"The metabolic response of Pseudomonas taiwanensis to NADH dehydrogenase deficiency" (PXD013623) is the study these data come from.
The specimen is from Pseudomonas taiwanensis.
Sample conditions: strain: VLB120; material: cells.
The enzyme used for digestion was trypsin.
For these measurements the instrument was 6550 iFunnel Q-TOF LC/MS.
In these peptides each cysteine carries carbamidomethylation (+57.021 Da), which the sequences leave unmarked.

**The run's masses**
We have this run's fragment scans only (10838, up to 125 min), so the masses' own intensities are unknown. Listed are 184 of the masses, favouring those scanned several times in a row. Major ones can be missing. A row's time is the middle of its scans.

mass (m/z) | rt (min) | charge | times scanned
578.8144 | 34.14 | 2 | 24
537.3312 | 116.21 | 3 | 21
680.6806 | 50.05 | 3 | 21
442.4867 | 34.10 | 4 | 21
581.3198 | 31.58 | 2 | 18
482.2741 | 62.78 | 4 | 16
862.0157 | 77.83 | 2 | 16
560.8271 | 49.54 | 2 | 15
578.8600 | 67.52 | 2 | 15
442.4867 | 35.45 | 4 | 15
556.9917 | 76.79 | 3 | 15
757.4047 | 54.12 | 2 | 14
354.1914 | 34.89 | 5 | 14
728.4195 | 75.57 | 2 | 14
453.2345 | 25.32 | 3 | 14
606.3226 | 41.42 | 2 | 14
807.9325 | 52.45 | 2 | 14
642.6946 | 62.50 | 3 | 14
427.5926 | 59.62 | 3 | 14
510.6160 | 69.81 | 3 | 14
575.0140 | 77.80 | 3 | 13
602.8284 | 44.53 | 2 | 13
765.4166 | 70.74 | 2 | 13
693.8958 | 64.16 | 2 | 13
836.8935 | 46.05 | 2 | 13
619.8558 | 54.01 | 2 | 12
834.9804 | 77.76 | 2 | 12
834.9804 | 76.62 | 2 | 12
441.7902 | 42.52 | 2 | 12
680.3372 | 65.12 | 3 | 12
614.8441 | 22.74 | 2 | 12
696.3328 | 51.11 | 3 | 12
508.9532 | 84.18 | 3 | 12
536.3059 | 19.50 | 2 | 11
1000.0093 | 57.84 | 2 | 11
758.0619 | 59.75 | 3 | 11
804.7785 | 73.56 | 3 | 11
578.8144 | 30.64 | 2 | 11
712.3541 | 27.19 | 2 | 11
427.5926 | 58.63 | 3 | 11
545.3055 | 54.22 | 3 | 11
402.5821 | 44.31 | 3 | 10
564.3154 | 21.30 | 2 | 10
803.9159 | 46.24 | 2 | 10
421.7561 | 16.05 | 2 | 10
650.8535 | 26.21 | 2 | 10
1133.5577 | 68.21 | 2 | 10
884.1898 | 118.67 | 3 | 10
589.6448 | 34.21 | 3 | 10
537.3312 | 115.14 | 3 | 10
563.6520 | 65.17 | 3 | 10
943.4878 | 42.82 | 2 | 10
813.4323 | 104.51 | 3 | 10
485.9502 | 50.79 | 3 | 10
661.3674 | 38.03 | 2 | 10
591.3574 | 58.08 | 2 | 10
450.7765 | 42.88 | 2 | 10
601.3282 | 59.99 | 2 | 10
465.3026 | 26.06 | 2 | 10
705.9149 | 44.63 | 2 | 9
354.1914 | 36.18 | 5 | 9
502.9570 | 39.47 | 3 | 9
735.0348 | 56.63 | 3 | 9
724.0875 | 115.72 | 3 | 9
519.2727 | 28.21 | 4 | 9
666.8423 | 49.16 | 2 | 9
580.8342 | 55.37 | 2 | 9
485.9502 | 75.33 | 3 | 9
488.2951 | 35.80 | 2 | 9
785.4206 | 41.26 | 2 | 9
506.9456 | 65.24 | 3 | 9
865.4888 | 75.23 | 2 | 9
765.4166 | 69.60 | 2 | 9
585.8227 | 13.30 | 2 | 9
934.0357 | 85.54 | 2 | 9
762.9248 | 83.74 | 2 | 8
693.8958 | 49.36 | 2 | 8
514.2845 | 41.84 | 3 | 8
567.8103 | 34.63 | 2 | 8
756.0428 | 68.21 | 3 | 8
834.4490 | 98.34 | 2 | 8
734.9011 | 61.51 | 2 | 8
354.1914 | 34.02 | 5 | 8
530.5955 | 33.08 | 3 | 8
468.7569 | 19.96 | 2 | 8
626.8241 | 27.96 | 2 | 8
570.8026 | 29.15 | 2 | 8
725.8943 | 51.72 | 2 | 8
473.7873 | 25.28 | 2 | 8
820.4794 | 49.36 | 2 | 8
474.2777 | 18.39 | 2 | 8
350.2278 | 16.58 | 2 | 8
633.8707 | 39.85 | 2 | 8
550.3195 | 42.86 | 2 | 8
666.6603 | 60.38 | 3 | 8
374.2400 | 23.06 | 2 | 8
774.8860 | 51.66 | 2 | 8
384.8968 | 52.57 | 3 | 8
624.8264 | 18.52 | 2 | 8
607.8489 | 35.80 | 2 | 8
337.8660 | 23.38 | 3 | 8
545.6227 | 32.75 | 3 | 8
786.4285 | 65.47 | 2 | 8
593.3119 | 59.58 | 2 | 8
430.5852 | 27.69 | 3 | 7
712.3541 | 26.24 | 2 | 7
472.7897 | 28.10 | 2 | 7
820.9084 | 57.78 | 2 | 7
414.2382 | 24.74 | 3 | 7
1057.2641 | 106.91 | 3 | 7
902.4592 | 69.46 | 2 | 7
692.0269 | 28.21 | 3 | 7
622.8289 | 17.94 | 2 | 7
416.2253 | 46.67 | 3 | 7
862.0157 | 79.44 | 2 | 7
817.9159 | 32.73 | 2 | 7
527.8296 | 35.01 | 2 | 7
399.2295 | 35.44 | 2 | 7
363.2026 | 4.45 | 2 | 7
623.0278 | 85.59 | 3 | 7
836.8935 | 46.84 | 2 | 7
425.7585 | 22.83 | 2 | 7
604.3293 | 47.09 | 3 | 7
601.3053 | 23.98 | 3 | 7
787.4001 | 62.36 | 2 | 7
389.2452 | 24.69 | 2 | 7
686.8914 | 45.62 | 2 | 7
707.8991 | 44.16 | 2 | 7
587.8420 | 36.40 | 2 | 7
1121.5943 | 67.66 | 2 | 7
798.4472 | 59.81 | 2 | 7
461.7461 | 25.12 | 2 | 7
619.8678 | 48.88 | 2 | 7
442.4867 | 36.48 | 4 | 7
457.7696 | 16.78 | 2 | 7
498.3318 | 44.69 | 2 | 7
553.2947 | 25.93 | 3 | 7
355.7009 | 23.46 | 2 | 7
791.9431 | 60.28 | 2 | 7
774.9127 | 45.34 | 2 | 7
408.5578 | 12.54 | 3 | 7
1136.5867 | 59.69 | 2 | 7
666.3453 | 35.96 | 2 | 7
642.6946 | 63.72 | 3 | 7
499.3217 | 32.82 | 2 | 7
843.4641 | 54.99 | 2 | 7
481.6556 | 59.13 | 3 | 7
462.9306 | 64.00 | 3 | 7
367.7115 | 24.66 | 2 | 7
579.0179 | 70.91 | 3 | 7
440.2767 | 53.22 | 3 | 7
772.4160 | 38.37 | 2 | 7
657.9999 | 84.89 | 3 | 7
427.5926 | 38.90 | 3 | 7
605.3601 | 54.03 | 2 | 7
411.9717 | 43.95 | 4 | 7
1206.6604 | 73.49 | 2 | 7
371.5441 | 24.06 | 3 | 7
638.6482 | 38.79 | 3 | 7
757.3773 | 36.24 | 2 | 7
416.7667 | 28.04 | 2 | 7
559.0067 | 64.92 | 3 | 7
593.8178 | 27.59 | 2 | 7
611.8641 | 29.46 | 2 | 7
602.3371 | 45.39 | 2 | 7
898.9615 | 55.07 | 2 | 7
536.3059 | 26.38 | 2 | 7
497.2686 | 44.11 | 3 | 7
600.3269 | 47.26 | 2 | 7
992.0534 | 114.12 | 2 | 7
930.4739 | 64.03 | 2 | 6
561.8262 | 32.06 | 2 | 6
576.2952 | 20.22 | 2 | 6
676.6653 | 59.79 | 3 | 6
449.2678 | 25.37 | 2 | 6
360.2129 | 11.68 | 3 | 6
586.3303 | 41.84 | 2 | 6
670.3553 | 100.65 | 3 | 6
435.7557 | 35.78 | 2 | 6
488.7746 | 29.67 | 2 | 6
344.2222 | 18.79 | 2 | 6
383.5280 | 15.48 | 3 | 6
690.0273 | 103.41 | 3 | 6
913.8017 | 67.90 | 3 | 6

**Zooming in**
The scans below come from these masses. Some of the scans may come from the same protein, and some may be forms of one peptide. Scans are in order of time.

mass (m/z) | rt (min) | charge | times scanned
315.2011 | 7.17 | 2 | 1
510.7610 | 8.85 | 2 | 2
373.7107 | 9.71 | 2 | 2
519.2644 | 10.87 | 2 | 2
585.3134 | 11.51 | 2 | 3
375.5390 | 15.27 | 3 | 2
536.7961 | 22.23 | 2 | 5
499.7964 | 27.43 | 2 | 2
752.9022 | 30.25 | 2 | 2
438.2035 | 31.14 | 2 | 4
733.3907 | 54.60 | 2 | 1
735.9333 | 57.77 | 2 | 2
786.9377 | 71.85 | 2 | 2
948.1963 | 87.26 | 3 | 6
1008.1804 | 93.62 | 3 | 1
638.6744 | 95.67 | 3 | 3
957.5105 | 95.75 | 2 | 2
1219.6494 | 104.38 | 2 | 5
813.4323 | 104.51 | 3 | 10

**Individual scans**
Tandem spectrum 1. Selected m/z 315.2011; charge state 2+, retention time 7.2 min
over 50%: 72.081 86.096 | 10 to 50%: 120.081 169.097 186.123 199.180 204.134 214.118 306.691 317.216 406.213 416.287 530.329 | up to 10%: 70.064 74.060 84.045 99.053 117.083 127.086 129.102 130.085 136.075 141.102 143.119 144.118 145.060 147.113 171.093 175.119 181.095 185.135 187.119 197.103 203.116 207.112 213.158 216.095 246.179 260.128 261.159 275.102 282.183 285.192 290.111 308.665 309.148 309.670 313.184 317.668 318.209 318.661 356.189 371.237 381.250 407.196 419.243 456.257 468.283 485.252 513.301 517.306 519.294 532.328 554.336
Ranked matches: no confident match

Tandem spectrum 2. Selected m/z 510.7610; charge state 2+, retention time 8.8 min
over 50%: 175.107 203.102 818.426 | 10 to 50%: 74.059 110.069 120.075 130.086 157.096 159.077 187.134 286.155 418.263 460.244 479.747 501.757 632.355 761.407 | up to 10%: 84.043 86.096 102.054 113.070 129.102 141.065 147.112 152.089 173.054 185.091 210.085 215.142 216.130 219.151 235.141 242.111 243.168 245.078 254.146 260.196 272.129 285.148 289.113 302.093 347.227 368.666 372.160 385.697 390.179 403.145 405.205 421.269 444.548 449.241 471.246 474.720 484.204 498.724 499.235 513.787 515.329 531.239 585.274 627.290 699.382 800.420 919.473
Ranked matches:
1) TTGEDVASLK	0.99
Peak labels: {"147.112": "y1", "260.196": "y2", "347.227": "y3", "418.263": "y4", "632.355": "y6", "761.407": "y7", "818.426": "y8", "919.473": "y9", "460.244": "y9 2+", "203.102": "b2", "129.102": "y1-H2O", "130.086": "y1-NH3", "243.168": "y2-NH3", "800.420": "y8-H2O", "185.091": "b2-H2O", "242.111": "b3-H2O", "74.059": "a1", "175.107": "a2", "501.757": "prec-H2O 2+", "141.065": "TG-H2O internal", "159.077": "TG internal", "245.078": "ED internal", "403.145": "TGED internal", "84.043": "E-H2O immonium", "86.096": "L/I immonium", "102.054": "E immonium"}

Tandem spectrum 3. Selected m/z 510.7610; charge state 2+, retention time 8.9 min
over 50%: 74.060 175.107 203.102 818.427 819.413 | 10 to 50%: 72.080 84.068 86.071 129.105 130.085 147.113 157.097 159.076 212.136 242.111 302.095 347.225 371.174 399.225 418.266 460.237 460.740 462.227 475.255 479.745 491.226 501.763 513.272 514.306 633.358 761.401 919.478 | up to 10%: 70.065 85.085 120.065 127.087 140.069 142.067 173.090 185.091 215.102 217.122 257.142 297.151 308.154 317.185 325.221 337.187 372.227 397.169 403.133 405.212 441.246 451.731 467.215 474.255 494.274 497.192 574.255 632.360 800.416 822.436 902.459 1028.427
Same precursor as scan 2 and at about the same time. Recurring here: scan 2's y1, y3, y4, y6, y7, y8, y9 and y9 2+.
Ranked matches:
1) TTGEDVASLK	0.99
Peak labels: {"147.113": "y1", "347.225": "y3", "418.266": "y4", "632.360": "y6", "761.401": "y7", "818.427": "y8", "919.478": "y9", "460.237": "y9 2+", "203.102": "b2", "130.085": "y1-NH3", "800.416": "y8-H2O", "451.731": "y9-NH3 2+", "185.091": "b2-H2O", "242.111": "b3-H2O", "74.060": "a1", "175.107": "a2", "501.763": "prec-H2O 2+", "159.076": "TG internal", "215.102": "DV internal", "302.095": "GED internal", "72.080": "V immonium"}

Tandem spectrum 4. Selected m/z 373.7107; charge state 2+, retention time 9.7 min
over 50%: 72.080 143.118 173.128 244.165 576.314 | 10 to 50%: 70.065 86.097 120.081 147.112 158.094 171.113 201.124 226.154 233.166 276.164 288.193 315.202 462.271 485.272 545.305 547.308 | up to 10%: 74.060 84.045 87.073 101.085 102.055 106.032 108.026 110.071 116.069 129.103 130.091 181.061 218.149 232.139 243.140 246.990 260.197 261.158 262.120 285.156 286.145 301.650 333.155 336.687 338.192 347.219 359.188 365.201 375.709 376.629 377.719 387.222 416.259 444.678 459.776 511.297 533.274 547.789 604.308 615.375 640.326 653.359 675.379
Ranked matches:
1) AVNFAPK	0.99
Peak labels: {"147.112": "y1", "244.165": "y2", "315.202": "y3", "462.271": "y4", "576.314": "y5", "675.379": "y6", "338.192": "y6 2+", "171.113": "b2", "285.156": "b3", "129.103": "y1-H2O", "226.154": "y2-H2O", "143.118": "a2", "365.201": "prec-NH3 2+", "262.120": "NF internal", "333.155": "NFA internal", "70.065": "P immonium", "72.080": "V immonium", "120.081": "F immonium"}

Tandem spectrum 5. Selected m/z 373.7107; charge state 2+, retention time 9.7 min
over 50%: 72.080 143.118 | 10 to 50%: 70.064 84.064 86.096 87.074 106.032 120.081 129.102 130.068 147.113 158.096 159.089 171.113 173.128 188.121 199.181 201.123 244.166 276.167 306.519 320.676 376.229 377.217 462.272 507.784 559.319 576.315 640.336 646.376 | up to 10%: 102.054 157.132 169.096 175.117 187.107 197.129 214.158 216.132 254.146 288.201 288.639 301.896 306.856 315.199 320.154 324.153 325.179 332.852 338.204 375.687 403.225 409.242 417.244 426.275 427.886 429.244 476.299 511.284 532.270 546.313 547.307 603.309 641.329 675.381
The same precursor as scan 4 and at about the same time. The peaks in common include that scan's b2, y1, y2, y3, y4, y5 and y6.
Ranked matches:
1) AVNFAPK	0.99
Peak labels: {"147.113": "y1", "244.166": "y2", "315.199": "y3", "462.272": "y4", "576.315": "y5", "675.381": "y6", "171.113": "b2", "129.102": "y1-H2O", "143.118": "a2", "70.064": "P immonium", "72.080": "V immonium", "120.081": "F immonium"}

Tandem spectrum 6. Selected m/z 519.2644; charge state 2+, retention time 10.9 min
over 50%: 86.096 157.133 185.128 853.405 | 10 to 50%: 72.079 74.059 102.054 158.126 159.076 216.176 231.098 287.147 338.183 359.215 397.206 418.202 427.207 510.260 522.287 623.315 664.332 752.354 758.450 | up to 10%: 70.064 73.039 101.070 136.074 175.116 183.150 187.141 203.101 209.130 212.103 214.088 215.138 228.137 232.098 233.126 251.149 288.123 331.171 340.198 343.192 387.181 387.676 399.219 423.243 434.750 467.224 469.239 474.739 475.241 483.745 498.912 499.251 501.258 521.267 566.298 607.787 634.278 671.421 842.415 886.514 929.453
Ranked matches:
1) ALTEGVEYR	0.99
Peak labels: {"175.116": "y1", "338.183": "y2", "467.224": "y3", "566.298": "y4", "623.315": "y5", "752.354": "y6", "853.405": "y7", "427.207": "y7 2+", "483.745": "y8 2+", "185.128": "b2", "418.202": "y7-H2O 2+", "474.739": "y8-H2O 2+", "475.241": "y8-NH3 2+", "397.206": "b4-H2O", "157.133": "a2", "510.260": "prec-H2O 2+", "203.101": "TE-CO internal", "215.138": "LT internal", "231.098": "TE internal", "72.079": "V immonium", "74.059": "T immonium", "86.096": "L/I immonium", "102.054": "E immonium", "136.074": "Y immonium"}

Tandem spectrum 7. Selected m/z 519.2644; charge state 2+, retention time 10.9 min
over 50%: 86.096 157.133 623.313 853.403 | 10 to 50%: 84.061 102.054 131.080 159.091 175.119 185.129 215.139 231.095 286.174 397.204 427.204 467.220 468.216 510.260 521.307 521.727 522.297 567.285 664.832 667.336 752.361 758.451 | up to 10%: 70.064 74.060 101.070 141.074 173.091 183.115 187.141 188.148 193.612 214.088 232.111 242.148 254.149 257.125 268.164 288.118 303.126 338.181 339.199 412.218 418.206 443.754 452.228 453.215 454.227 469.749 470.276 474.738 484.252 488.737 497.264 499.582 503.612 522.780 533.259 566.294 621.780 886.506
Same precursor as scan 6 and at about the same time. Recurring here: that scan's y1, y2, y3, y4, y5, y6, y7 and y7 2+.
Ranked matches:
1) ALTEGVEYR	0.99
Peak labels: {"175.119": "y1", "338.181": "y2", "467.220": "y3", "566.294": "y4", "623.313": "y5", "752.361": "y6", "853.403": "y7", "427.204": "y7 2+", "185.129": "b2", "286.174": "b3", "418.206": "y7-H2O 2+", "474.738": "y8-H2O 2+", "268.164": "b3-H2O", "397.204": "b4-H2O", "454.227": "b5-H2O", "157.133": "a2", "510.260": "prec-H2O 2+", "215.139": "LT internal", "231.095": "TE internal", "288.118": "TEG internal", "74.060": "T immonium", "86.096": "L/I immonium", "102.054": "E immonium"}

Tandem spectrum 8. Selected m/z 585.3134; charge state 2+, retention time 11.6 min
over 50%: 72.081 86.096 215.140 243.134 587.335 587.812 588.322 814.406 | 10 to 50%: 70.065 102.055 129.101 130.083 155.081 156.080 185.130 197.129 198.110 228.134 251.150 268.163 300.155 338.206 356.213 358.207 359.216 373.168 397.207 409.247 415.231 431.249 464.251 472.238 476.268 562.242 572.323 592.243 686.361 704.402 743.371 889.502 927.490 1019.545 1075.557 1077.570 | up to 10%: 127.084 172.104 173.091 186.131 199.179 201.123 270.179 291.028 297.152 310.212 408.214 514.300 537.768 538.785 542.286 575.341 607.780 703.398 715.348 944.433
Ranked matches:
1) EIIAGN[+0.9840]GVGPNK	0.85
Peak labels: {"358.207": "y3", "415.231": "y4", "514.300": "y5", "743.371": "y8", "814.406": "y9", "927.490": "y10", "464.251": "y10 2+", "243.134": "b2", "356.213": "b3", "129.101": "y1-H2O", "338.206": "b3-H2O", "409.247": "b4-H2O", "102.055": "a1", "215.140": "a2", "155.081": "GP internal", "185.130": "IA internal", "70.065": "P immonium", "72.081": "V immonium", "86.096": "L/I immonium"}

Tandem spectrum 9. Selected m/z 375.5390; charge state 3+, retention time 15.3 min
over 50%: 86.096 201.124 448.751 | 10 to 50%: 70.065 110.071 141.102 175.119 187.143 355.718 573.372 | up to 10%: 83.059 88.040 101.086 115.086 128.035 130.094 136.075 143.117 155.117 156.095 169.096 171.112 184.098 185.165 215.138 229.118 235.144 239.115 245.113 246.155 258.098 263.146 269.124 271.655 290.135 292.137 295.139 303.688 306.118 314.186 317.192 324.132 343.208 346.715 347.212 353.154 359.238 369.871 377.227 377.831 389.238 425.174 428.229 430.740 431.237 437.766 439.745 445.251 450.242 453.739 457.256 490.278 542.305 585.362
Ranked matches:
1) DIGEHTILAR	0.98
Peak labels: {"175.119": "y1", "246.155": "y2", "359.238": "y3", "573.372": "y5", "355.718": "y6 2+", "448.751": "y8 2+", "229.118": "b2", "346.715": "y6-H2O 2+", "439.745": "y8-H2O 2+", "88.040": "a1", "201.124": "a2", "143.117": "IG-CO internal", "171.112": "IG internal", "187.143": "TI-CO internal", "215.138": "TI internal", "239.115": "HT internal", "306.118": "GEH-H2O internal", "324.132": "GEH internal", "425.174": "GEHT internal", "86.096": "L/I immonium", "110.071": "H immonium"}

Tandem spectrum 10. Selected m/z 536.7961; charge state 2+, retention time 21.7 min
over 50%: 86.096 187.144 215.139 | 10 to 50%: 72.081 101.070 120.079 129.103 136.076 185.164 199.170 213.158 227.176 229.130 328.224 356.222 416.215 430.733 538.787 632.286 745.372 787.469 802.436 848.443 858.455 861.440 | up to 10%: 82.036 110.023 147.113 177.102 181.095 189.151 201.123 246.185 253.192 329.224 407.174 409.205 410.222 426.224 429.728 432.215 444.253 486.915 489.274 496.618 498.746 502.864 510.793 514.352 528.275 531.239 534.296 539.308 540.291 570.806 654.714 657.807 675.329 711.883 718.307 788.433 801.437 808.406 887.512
Ranked matches:
1) TLLLTDGPDK	0.99
Peak labels: {"147.113": "y1", "416.215": "y4", "531.239": "y5", "632.286": "y6", "745.372": "y7", "858.455": "y8", "429.728": "y8 2+", "215.139": "b2", "328.224": "b3", "129.103": "y1-H2O", "187.144": "a2", "528.275": "prec-NH3 2+", "227.176": "LL internal", "86.096": "L/I immonium"}

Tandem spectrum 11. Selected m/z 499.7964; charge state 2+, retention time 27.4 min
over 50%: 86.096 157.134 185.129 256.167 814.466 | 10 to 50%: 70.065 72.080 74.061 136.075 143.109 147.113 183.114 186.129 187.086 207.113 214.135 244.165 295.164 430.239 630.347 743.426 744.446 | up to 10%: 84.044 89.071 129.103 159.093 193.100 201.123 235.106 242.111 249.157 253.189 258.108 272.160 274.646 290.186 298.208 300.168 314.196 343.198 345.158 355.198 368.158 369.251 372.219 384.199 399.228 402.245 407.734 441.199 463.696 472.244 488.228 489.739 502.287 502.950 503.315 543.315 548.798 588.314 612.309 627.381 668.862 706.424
Ranked matches:
1) AIALSIGEPK	0.99
Peak labels: {"147.113": "y1", "244.165": "y2", "543.315": "y5", "272.160": "y5 2+", "630.347": "y6", "743.426": "y7", "372.219": "y7 2+", "814.466": "y8", "407.734": "y8 2+", "185.129": "b2", "256.167": "b3", "369.251": "b4", "129.103": "y1-H2O", "355.198": "y3-H2O", "399.228": "y8-NH3 2+", "157.134": "a2", "183.114": "LS-H2O internal", "201.123": "LS internal", "70.065": "P immonium", "84.044": "E-H2O immonium", "86.096": "L/I immonium"}

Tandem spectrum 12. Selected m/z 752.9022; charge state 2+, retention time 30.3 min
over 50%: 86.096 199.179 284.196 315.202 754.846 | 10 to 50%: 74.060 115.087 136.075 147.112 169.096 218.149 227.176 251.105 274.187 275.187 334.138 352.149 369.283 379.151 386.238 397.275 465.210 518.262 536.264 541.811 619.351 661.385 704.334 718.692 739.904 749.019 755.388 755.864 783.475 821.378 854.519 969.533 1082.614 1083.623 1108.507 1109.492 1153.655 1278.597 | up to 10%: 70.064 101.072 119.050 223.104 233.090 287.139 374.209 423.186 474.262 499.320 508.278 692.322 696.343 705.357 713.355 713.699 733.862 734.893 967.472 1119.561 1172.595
Ranked matches:
1) YSTALDAGQVLAPAK	0.99
Peak labels: {"147.112": "y1", "218.149": "y2", "315.202": "y3", "386.238": "y4", "499.320": "y5", "783.475": "y8", "969.533": "y10", "1082.614": "y11", "541.811": "y11 2+", "1153.655": "y12", "251.105": "b2", "352.149": "b3", "423.186": "b4", "536.264": "b5", "1119.561": "b11", "233.090": "b2-H2O", "334.138": "b3-H2O", "518.262": "b5-H2O", "1172.595": "b12-H2O", "223.104": "a2", "508.278": "a5", "169.096": "AP internal", "70.064": "P immonium", "74.060": "T immonium", "86.096": "L/I immonium", "101.072": "Q immonium", "136.075": "Y immonium"}
Another precursor seems to contribute: IIGIDATDAVACSAK/2 at m/z 752.88, with b2 227.176, b3 284.196, y4 465.210, y8 821.378, y13 1278.597

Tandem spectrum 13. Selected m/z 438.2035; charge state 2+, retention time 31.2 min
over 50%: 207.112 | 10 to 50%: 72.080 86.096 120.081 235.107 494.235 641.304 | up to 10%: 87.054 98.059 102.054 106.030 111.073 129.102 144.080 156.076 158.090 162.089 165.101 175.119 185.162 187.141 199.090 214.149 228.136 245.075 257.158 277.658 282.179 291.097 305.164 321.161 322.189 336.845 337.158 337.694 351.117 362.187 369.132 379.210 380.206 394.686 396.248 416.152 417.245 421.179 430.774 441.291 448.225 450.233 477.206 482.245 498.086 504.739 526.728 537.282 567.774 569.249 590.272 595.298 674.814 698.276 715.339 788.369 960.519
Ranked matches:
1) SFFN[+0.9840]GFR	0.99
Peak labels: {"175.119": "y1", "322.189": "y2", "379.210": "y3", "494.235": "y4", "641.304": "y5", "321.161": "y5 2+", "788.369": "y6", "394.686": "y6 2+", "235.107": "b2", "158.090": "y1-NH3", "305.164": "y2-NH3", "362.187": "y3-NH3", "477.206": "y4-NH3", "207.112": "a2", "120.081": "F immonium"}

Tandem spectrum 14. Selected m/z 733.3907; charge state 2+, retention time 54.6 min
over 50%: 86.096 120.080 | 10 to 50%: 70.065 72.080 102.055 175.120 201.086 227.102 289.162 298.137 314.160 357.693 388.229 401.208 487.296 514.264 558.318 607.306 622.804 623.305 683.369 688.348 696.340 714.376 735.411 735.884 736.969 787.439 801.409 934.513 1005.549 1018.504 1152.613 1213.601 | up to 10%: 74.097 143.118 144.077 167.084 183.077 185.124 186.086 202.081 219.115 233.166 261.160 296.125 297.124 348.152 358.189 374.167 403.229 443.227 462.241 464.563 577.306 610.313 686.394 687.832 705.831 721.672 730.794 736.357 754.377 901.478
Ranked matches:
1) EALFAFTQAVVNR	0.99
Peak labels: {"175.120": "y1", "289.162": "y2", "388.229": "y3", "487.296": "y4", "686.394": "y6", "787.439": "y7", "934.513": "y8", "1005.549": "y9", "1152.613": "y10", "201.086": "b2", "183.077": "b2-H2O", "443.227": "b4-H2O", "514.264": "b5-H2O", "102.055": "a1", "72.080": "V immonium", "86.096": "L/I immonium", "120.080": "F immonium"}

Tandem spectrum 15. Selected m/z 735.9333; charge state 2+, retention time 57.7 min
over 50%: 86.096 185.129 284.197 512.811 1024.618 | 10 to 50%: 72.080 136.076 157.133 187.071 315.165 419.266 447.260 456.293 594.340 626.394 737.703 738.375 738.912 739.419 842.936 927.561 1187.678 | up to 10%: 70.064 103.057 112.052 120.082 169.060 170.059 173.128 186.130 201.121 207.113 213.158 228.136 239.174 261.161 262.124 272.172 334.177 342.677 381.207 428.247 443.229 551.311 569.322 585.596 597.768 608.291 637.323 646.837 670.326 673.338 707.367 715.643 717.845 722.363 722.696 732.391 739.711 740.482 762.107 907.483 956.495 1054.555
Ranked matches:
1) LAVYPSTIGLPALR	0.99
Peak labels: {"456.293": "y4", "626.394": "y6", "927.561": "y9", "1024.618": "y10", "512.811": "y10 2+", "1187.678": "y11", "594.340": "y11 2+", "185.129": "b2", "284.197": "b3", "447.260": "b4", "732.391": "b7", "157.133": "a2", "419.266": "a4", "334.177": "AVY internal", "70.064": "P immonium", "72.080": "V immonium", "86.096": "L/I immonium", "136.076": "Y immonium", "186.130": "b2 13C"}

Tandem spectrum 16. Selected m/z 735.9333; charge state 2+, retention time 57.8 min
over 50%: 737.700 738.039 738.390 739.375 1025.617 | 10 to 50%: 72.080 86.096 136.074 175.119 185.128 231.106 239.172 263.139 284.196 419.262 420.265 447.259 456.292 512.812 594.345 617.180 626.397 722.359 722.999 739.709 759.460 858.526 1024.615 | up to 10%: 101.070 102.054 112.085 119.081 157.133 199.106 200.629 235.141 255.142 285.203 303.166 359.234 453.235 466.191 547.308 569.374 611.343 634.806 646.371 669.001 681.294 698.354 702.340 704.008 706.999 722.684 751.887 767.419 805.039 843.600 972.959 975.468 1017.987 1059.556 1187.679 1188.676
Same precursor as scan 15 and at about the same time. Recurring here: that scan's b3, b4, y4, y6, y10, y10 2+, y11 and y11 2+.
Ranked matches:
1) LAVYPSTIGLPALR	0.99
Peak labels: {"175.119": "y1", "359.234": "y3", "456.292": "y4", "569.374": "y5", "626.397": "y6", "1024.615": "y10", "512.812": "y10 2+", "1187.679": "y11", "594.345": "y11 2+", "185.128": "b2", "284.196": "b3", "447.259": "b4", "157.133": "a2", "419.262": "a4", "72.080": "V immonium", "86.096": "L/I immonium", "136.074": "Y immonium", "1188.676": "y11 13C"}

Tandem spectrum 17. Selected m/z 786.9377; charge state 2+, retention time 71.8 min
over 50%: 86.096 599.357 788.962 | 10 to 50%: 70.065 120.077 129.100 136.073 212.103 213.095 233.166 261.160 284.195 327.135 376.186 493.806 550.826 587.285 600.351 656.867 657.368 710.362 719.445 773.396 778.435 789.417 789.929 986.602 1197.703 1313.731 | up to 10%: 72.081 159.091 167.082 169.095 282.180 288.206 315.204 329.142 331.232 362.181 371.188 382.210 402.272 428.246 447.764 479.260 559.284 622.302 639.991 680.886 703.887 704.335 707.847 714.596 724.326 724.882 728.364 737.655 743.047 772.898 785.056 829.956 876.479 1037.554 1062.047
Ranked matches:
1) LFDPNPAVGFLALAK	0.99
Peak labels: {"331.232": "y3", "402.272": "y4", "719.445": "y7", "986.602": "y10", "493.806": "y10 2+", "550.826": "y11 2+", "1197.703": "y12", "599.357": "y12 2+", "656.867": "y13 2+", "261.160": "b2", "376.186": "b3", "587.285": "b5", "233.166": "a2", "559.284": "a5", "778.435": "prec-NH3 2+", "169.095": "PA internal", "212.103": "PN internal", "382.210": "NPAV internal", "479.260": "PNPAV internal", "70.065": "P immonium", "72.081": "V immonium", "86.096": "L/I immonium", "657.368": "y13 2+ 13C"}

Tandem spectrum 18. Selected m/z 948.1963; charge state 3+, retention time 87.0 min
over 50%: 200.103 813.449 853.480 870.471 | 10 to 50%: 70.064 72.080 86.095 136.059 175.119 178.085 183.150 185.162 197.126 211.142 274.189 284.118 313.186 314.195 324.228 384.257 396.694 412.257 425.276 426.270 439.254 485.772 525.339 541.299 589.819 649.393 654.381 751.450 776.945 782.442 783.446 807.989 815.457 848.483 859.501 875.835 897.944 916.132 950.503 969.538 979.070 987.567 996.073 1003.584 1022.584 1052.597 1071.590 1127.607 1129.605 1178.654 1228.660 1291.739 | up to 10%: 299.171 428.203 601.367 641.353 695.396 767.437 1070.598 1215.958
Ranked matches:
1) AQLVIEGAAPVELPILTGTVGPDVIDVR	0.99
Peak labels: {"175.119": "y1", "274.189": "y2", "601.367": "y5", "813.449": "y7", "870.471": "y8", "969.538": "y9", "1070.598": "y10", "1127.607": "y11", "1228.660": "y12", "200.103": "b2", "313.186": "b3", "412.257": "b4", "525.339": "b5", "654.381": "b6", "782.442": "b8", "853.480": "b9", "1178.654": "b12", "1291.739": "b13", "767.437": "y15-H2O 2+", "1022.584": "y20-NH3 2+", "324.228": "LPI internal", "425.276": "PILT internal", "439.254": "PVEL internal", "649.393": "PVELPI internal", "70.064": "P immonium", "72.080": "V immonium", "86.095": "L/I immonium"}

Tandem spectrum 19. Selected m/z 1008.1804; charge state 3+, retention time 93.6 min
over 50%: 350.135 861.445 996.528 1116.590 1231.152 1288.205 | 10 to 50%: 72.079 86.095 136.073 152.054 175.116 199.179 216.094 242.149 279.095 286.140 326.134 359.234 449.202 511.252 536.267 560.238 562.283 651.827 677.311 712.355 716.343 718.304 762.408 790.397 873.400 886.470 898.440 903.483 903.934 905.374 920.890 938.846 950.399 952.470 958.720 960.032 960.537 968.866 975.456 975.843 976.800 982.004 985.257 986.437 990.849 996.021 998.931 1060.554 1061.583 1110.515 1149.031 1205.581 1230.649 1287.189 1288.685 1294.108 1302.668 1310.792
Ranked matches:
1) YDAVLDILQPVLDVQRPDGSFYLWAK as its M+1 isotope	0.80
Peak labels: {"996.021": "y17 2+", "1116.590": "y19 2+", "1230.649": "y21 2+", "1287.189": "y22 2+", "279.095": "b2", "350.135": "b3", "449.202": "b4", "562.283": "b5", "677.311": "b6", "790.397": "b7", "903.483": "b8", "286.140": "DAV internal", "511.252": "SFYL internal", "72.079": "V immonium", "86.095": "L/I immonium", "136.073": "Y immonium", "996.528": "y17 2+ 13C", "1231.152": "y21 2+ 13C"}

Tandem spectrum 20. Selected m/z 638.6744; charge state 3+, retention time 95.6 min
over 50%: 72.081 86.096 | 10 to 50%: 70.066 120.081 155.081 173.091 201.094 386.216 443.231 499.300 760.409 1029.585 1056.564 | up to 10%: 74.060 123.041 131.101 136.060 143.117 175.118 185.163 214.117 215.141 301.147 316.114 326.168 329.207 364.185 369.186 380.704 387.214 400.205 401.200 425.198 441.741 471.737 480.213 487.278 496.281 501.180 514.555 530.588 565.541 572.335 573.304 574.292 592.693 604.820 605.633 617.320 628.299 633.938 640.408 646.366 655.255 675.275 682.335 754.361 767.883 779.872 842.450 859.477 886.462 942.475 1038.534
Ranked matches:
1) AEDIETLLGLVNFLGPGR	0.99
Peak labels: {"175.118": "y1", "386.216": "y4", "499.300": "y5", "646.366": "y6", "760.409": "y7", "380.704": "y7 2+", "859.477": "y8", "1029.585": "y10", "316.114": "b3", "942.475": "b9", "369.186": "y4-NH3", "842.450": "y8-NH3", "754.361": "b7-H2O", "173.091": "a2", "155.081": "GP internal", "214.117": "VN internal", "215.141": "TL internal", "70.066": "P immonium", "72.081": "V immonium", "74.060": "T immonium", "86.096": "L/I immonium", "120.081": "F immonium"}

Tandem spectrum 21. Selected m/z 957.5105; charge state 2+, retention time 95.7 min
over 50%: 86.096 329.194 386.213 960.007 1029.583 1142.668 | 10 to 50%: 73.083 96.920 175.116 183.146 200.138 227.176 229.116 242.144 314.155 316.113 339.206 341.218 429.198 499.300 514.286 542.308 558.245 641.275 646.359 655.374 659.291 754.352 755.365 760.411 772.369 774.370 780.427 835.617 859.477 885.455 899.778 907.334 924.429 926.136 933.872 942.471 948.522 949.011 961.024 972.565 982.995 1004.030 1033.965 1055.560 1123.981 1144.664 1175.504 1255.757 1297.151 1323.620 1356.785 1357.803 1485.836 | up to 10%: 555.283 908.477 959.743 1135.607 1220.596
Same neutral mass as scan 20, at another charge and at about the same time. Shared peaks include scan 20's b9, y1, y4, y5, y6, y7, y8 and y10.
Ranked matches:
1) AEDIETLLGLVNFLGPGR	0.99
Peak labels: {"175.116": "y1", "329.194": "y3", "386.213": "y4", "499.300": "y5", "646.359": "y6", "760.411": "y7", "859.477": "y8", "972.565": "y9", "1029.583": "y10", "1142.668": "y11", "1255.757": "y12", "1356.785": "y13", "1485.836": "y14", "316.113": "b3", "429.198": "b4", "558.245": "b5", "659.291": "b6", "772.369": "b7", "885.455": "b8", "942.471": "b9", "1055.560": "b10", "641.275": "b6-H2O", "754.352": "b7-H2O", "948.522": "prec-H2O 2+", "949.011": "prec-NH3 2+", "227.176": "LL internal", "229.116": "DI internal", "86.096": "L/I immonium"}

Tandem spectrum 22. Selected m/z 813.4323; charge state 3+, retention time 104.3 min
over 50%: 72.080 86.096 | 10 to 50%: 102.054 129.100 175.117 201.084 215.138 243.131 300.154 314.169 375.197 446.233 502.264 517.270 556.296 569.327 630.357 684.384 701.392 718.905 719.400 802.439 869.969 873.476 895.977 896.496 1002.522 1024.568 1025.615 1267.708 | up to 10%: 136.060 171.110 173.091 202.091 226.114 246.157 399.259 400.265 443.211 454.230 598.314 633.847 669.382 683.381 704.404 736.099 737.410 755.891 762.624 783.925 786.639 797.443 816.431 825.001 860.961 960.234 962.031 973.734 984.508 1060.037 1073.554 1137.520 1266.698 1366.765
Ranked matches:
1) IEALELQNLLEVAEATAIAAEAR	0.99
Peak labels: {"175.117": "y1", "246.157": "y2", "375.197": "y3", "446.233": "y4", "517.270": "y5", "630.357": "y6", "701.392": "y7", "802.439": "y8", "873.476": "y9", "1002.522": "y10", "1073.554": "y11", "243.131": "b2", "314.169": "b3", "556.296": "b5", "669.382": "b6", "797.443": "b7", "1024.568": "b9", "1266.698": "b11", "683.381": "y7-H2O", "984.508": "y10-H2O", "215.138": "a2", "173.091": "AT internal", "300.154": "EVA internal", "443.211": "EALE internal", "72.080": "V immonium", "86.096": "L/I immonium", "102.054": "E immonium", "1267.708": "b11 13C"}

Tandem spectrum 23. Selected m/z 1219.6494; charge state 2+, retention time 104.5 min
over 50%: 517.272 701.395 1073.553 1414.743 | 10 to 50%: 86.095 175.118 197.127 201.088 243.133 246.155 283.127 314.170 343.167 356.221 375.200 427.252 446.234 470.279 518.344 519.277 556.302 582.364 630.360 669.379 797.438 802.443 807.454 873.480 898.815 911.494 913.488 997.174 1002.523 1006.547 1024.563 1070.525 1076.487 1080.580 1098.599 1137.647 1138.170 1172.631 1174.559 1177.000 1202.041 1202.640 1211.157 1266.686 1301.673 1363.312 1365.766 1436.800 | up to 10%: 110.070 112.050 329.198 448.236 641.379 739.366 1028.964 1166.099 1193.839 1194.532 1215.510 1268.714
The same neutral mass as scan 22, in a different charge state and at about the same time. Shared peaks include scan 22's y4, y5, y6, y7, y8, y9, y10 and y11.
Ranked matches:
1) IEALELQNLLEVAEATAIAAEAR	0.99
Peak labels: {"175.118": "y1", "246.155": "y2", "375.200": "y3", "446.234": "y4", "517.272": "y5", "630.360": "y6", "701.395": "y7", "802.443": "y8", "873.480": "y9", "1002.523": "y10", "1073.553": "y11", "1172.631": "y12", "1301.673": "y13", "1414.743": "y14", "1006.547": "y19 2+", "1098.599": "y21 2+", "243.133": "b2", "314.170": "b3", "427.252": "b4", "556.302": "b5", "669.379": "b6", "797.438": "b7", "911.494": "b8", "1024.563": "b9", "1137.647": "b10", "1266.686": "b11", "1365.766": "b12", "1436.800": "b13", "1211.157": "prec-NH3 2+", "201.088": "EA internal", "86.095": "L/I immonium"}

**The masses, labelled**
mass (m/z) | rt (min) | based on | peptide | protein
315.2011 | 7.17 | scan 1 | unknown | -
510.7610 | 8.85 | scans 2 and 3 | TTGEDVASLK | Succinate dehydrogenase flavoprotein subunit (A0ABR6V0K3)
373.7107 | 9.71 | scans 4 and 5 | AVNFAPK | Succinate dehydrogenase flavoprotein subunit (A0ABR6V0K3)
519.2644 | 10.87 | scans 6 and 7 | ALTEGVEYR | Succinate dehydrogenase flavoprotein subunit (A0ABR6V0K3)
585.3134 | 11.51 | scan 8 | EIIAGN[+0.9840]GVGPNK | Succinate dehydrogenase flavoprotein subunit (A0ABR6V0K3)
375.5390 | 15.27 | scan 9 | DIGEHTILAR | Carbon starvation protein A (A0ABR6VB95)
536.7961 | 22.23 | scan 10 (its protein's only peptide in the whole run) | TLLLTDGPDK | Fatty acid--CoA ligase (A0A7L9GH19) (rests on one peptide)
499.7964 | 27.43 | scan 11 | AIALSIGEPK | Succinyldiaminopimelate transaminase (A0ABR6V5C2)
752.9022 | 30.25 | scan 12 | YSTALDAGQVLAPAK | Carbon starvation protein A (A0ABR6VB95)
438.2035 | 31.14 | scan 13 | SFFN[+0.9840]GFR | gltA
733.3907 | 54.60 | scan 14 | EALFAFTQAVVNR | Succinyldiaminopimelate transaminase (A0ABR6V5C2)
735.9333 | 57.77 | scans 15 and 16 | LAVYPSTIGLPALR | Succinyldiaminopimelate transaminase (A0ABR6V5C2)
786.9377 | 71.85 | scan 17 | LFDPNPAVGFLALAK | Carbon starvation protein A (A0ABR6VB95)
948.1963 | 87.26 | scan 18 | AQLVIEGAAPVELPILTGTVGPDVIDVR | gltA
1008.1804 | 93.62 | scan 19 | YDAVLDILQPVLDVQRPDGSFYLWAK as its M+1 isotope (uncertain) | Succinyldiaminopimelate transaminase (A0ABR6V5C2), if the peptide is right
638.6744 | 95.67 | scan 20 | AEDIETLLGLVNFLGPGR | nuoF
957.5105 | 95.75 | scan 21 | AEDIETLLGLVNFLGPGR | nuoF
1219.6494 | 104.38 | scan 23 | IEALELQNLLEVAEATAIAAEAR | Succinate dehydrogenase flavoprotein subunit (A0ABR6V0K3)
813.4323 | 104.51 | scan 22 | IEALELQNLLEVAEATAIAAEAR | Succinate dehydrogenase flavoprotein subunit (A0ABR6V0K3)

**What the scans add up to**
- Scans 2, 3, 4, 5, 6, 7, 8, 22 and 23: 5 peptides of Succinate dehydrogenase flavoprotein subunit (HU747_00160, A0ABR6V0K3). These scans cover residues 299-310, 424-432, 453-462, 513-535 and 572-578 of its 590 residues.
- Scans 9, 12 and 17: 3 peptides of Carbon starvation protein A (HU747_18975, A0ABR6VB95). These scans cover residues 432-441, 599-613 and 615-629 of its 688 residues.
- Scans 11, 14, 15 and 16: 3 peptides of Succinyldiaminopimelate transaminase (HU747_08225, A0ABR6V5C2). These scans cover residues 31-40, 58-71 and 103-115 of its 398 residues. Scan 19 may belong here too.
- Scans 13 and 18: 2 peptides of Citrate synthase (gltA, A0ABR6V112). These scans cover residues 6-33 and 120-126 of its 429 residues.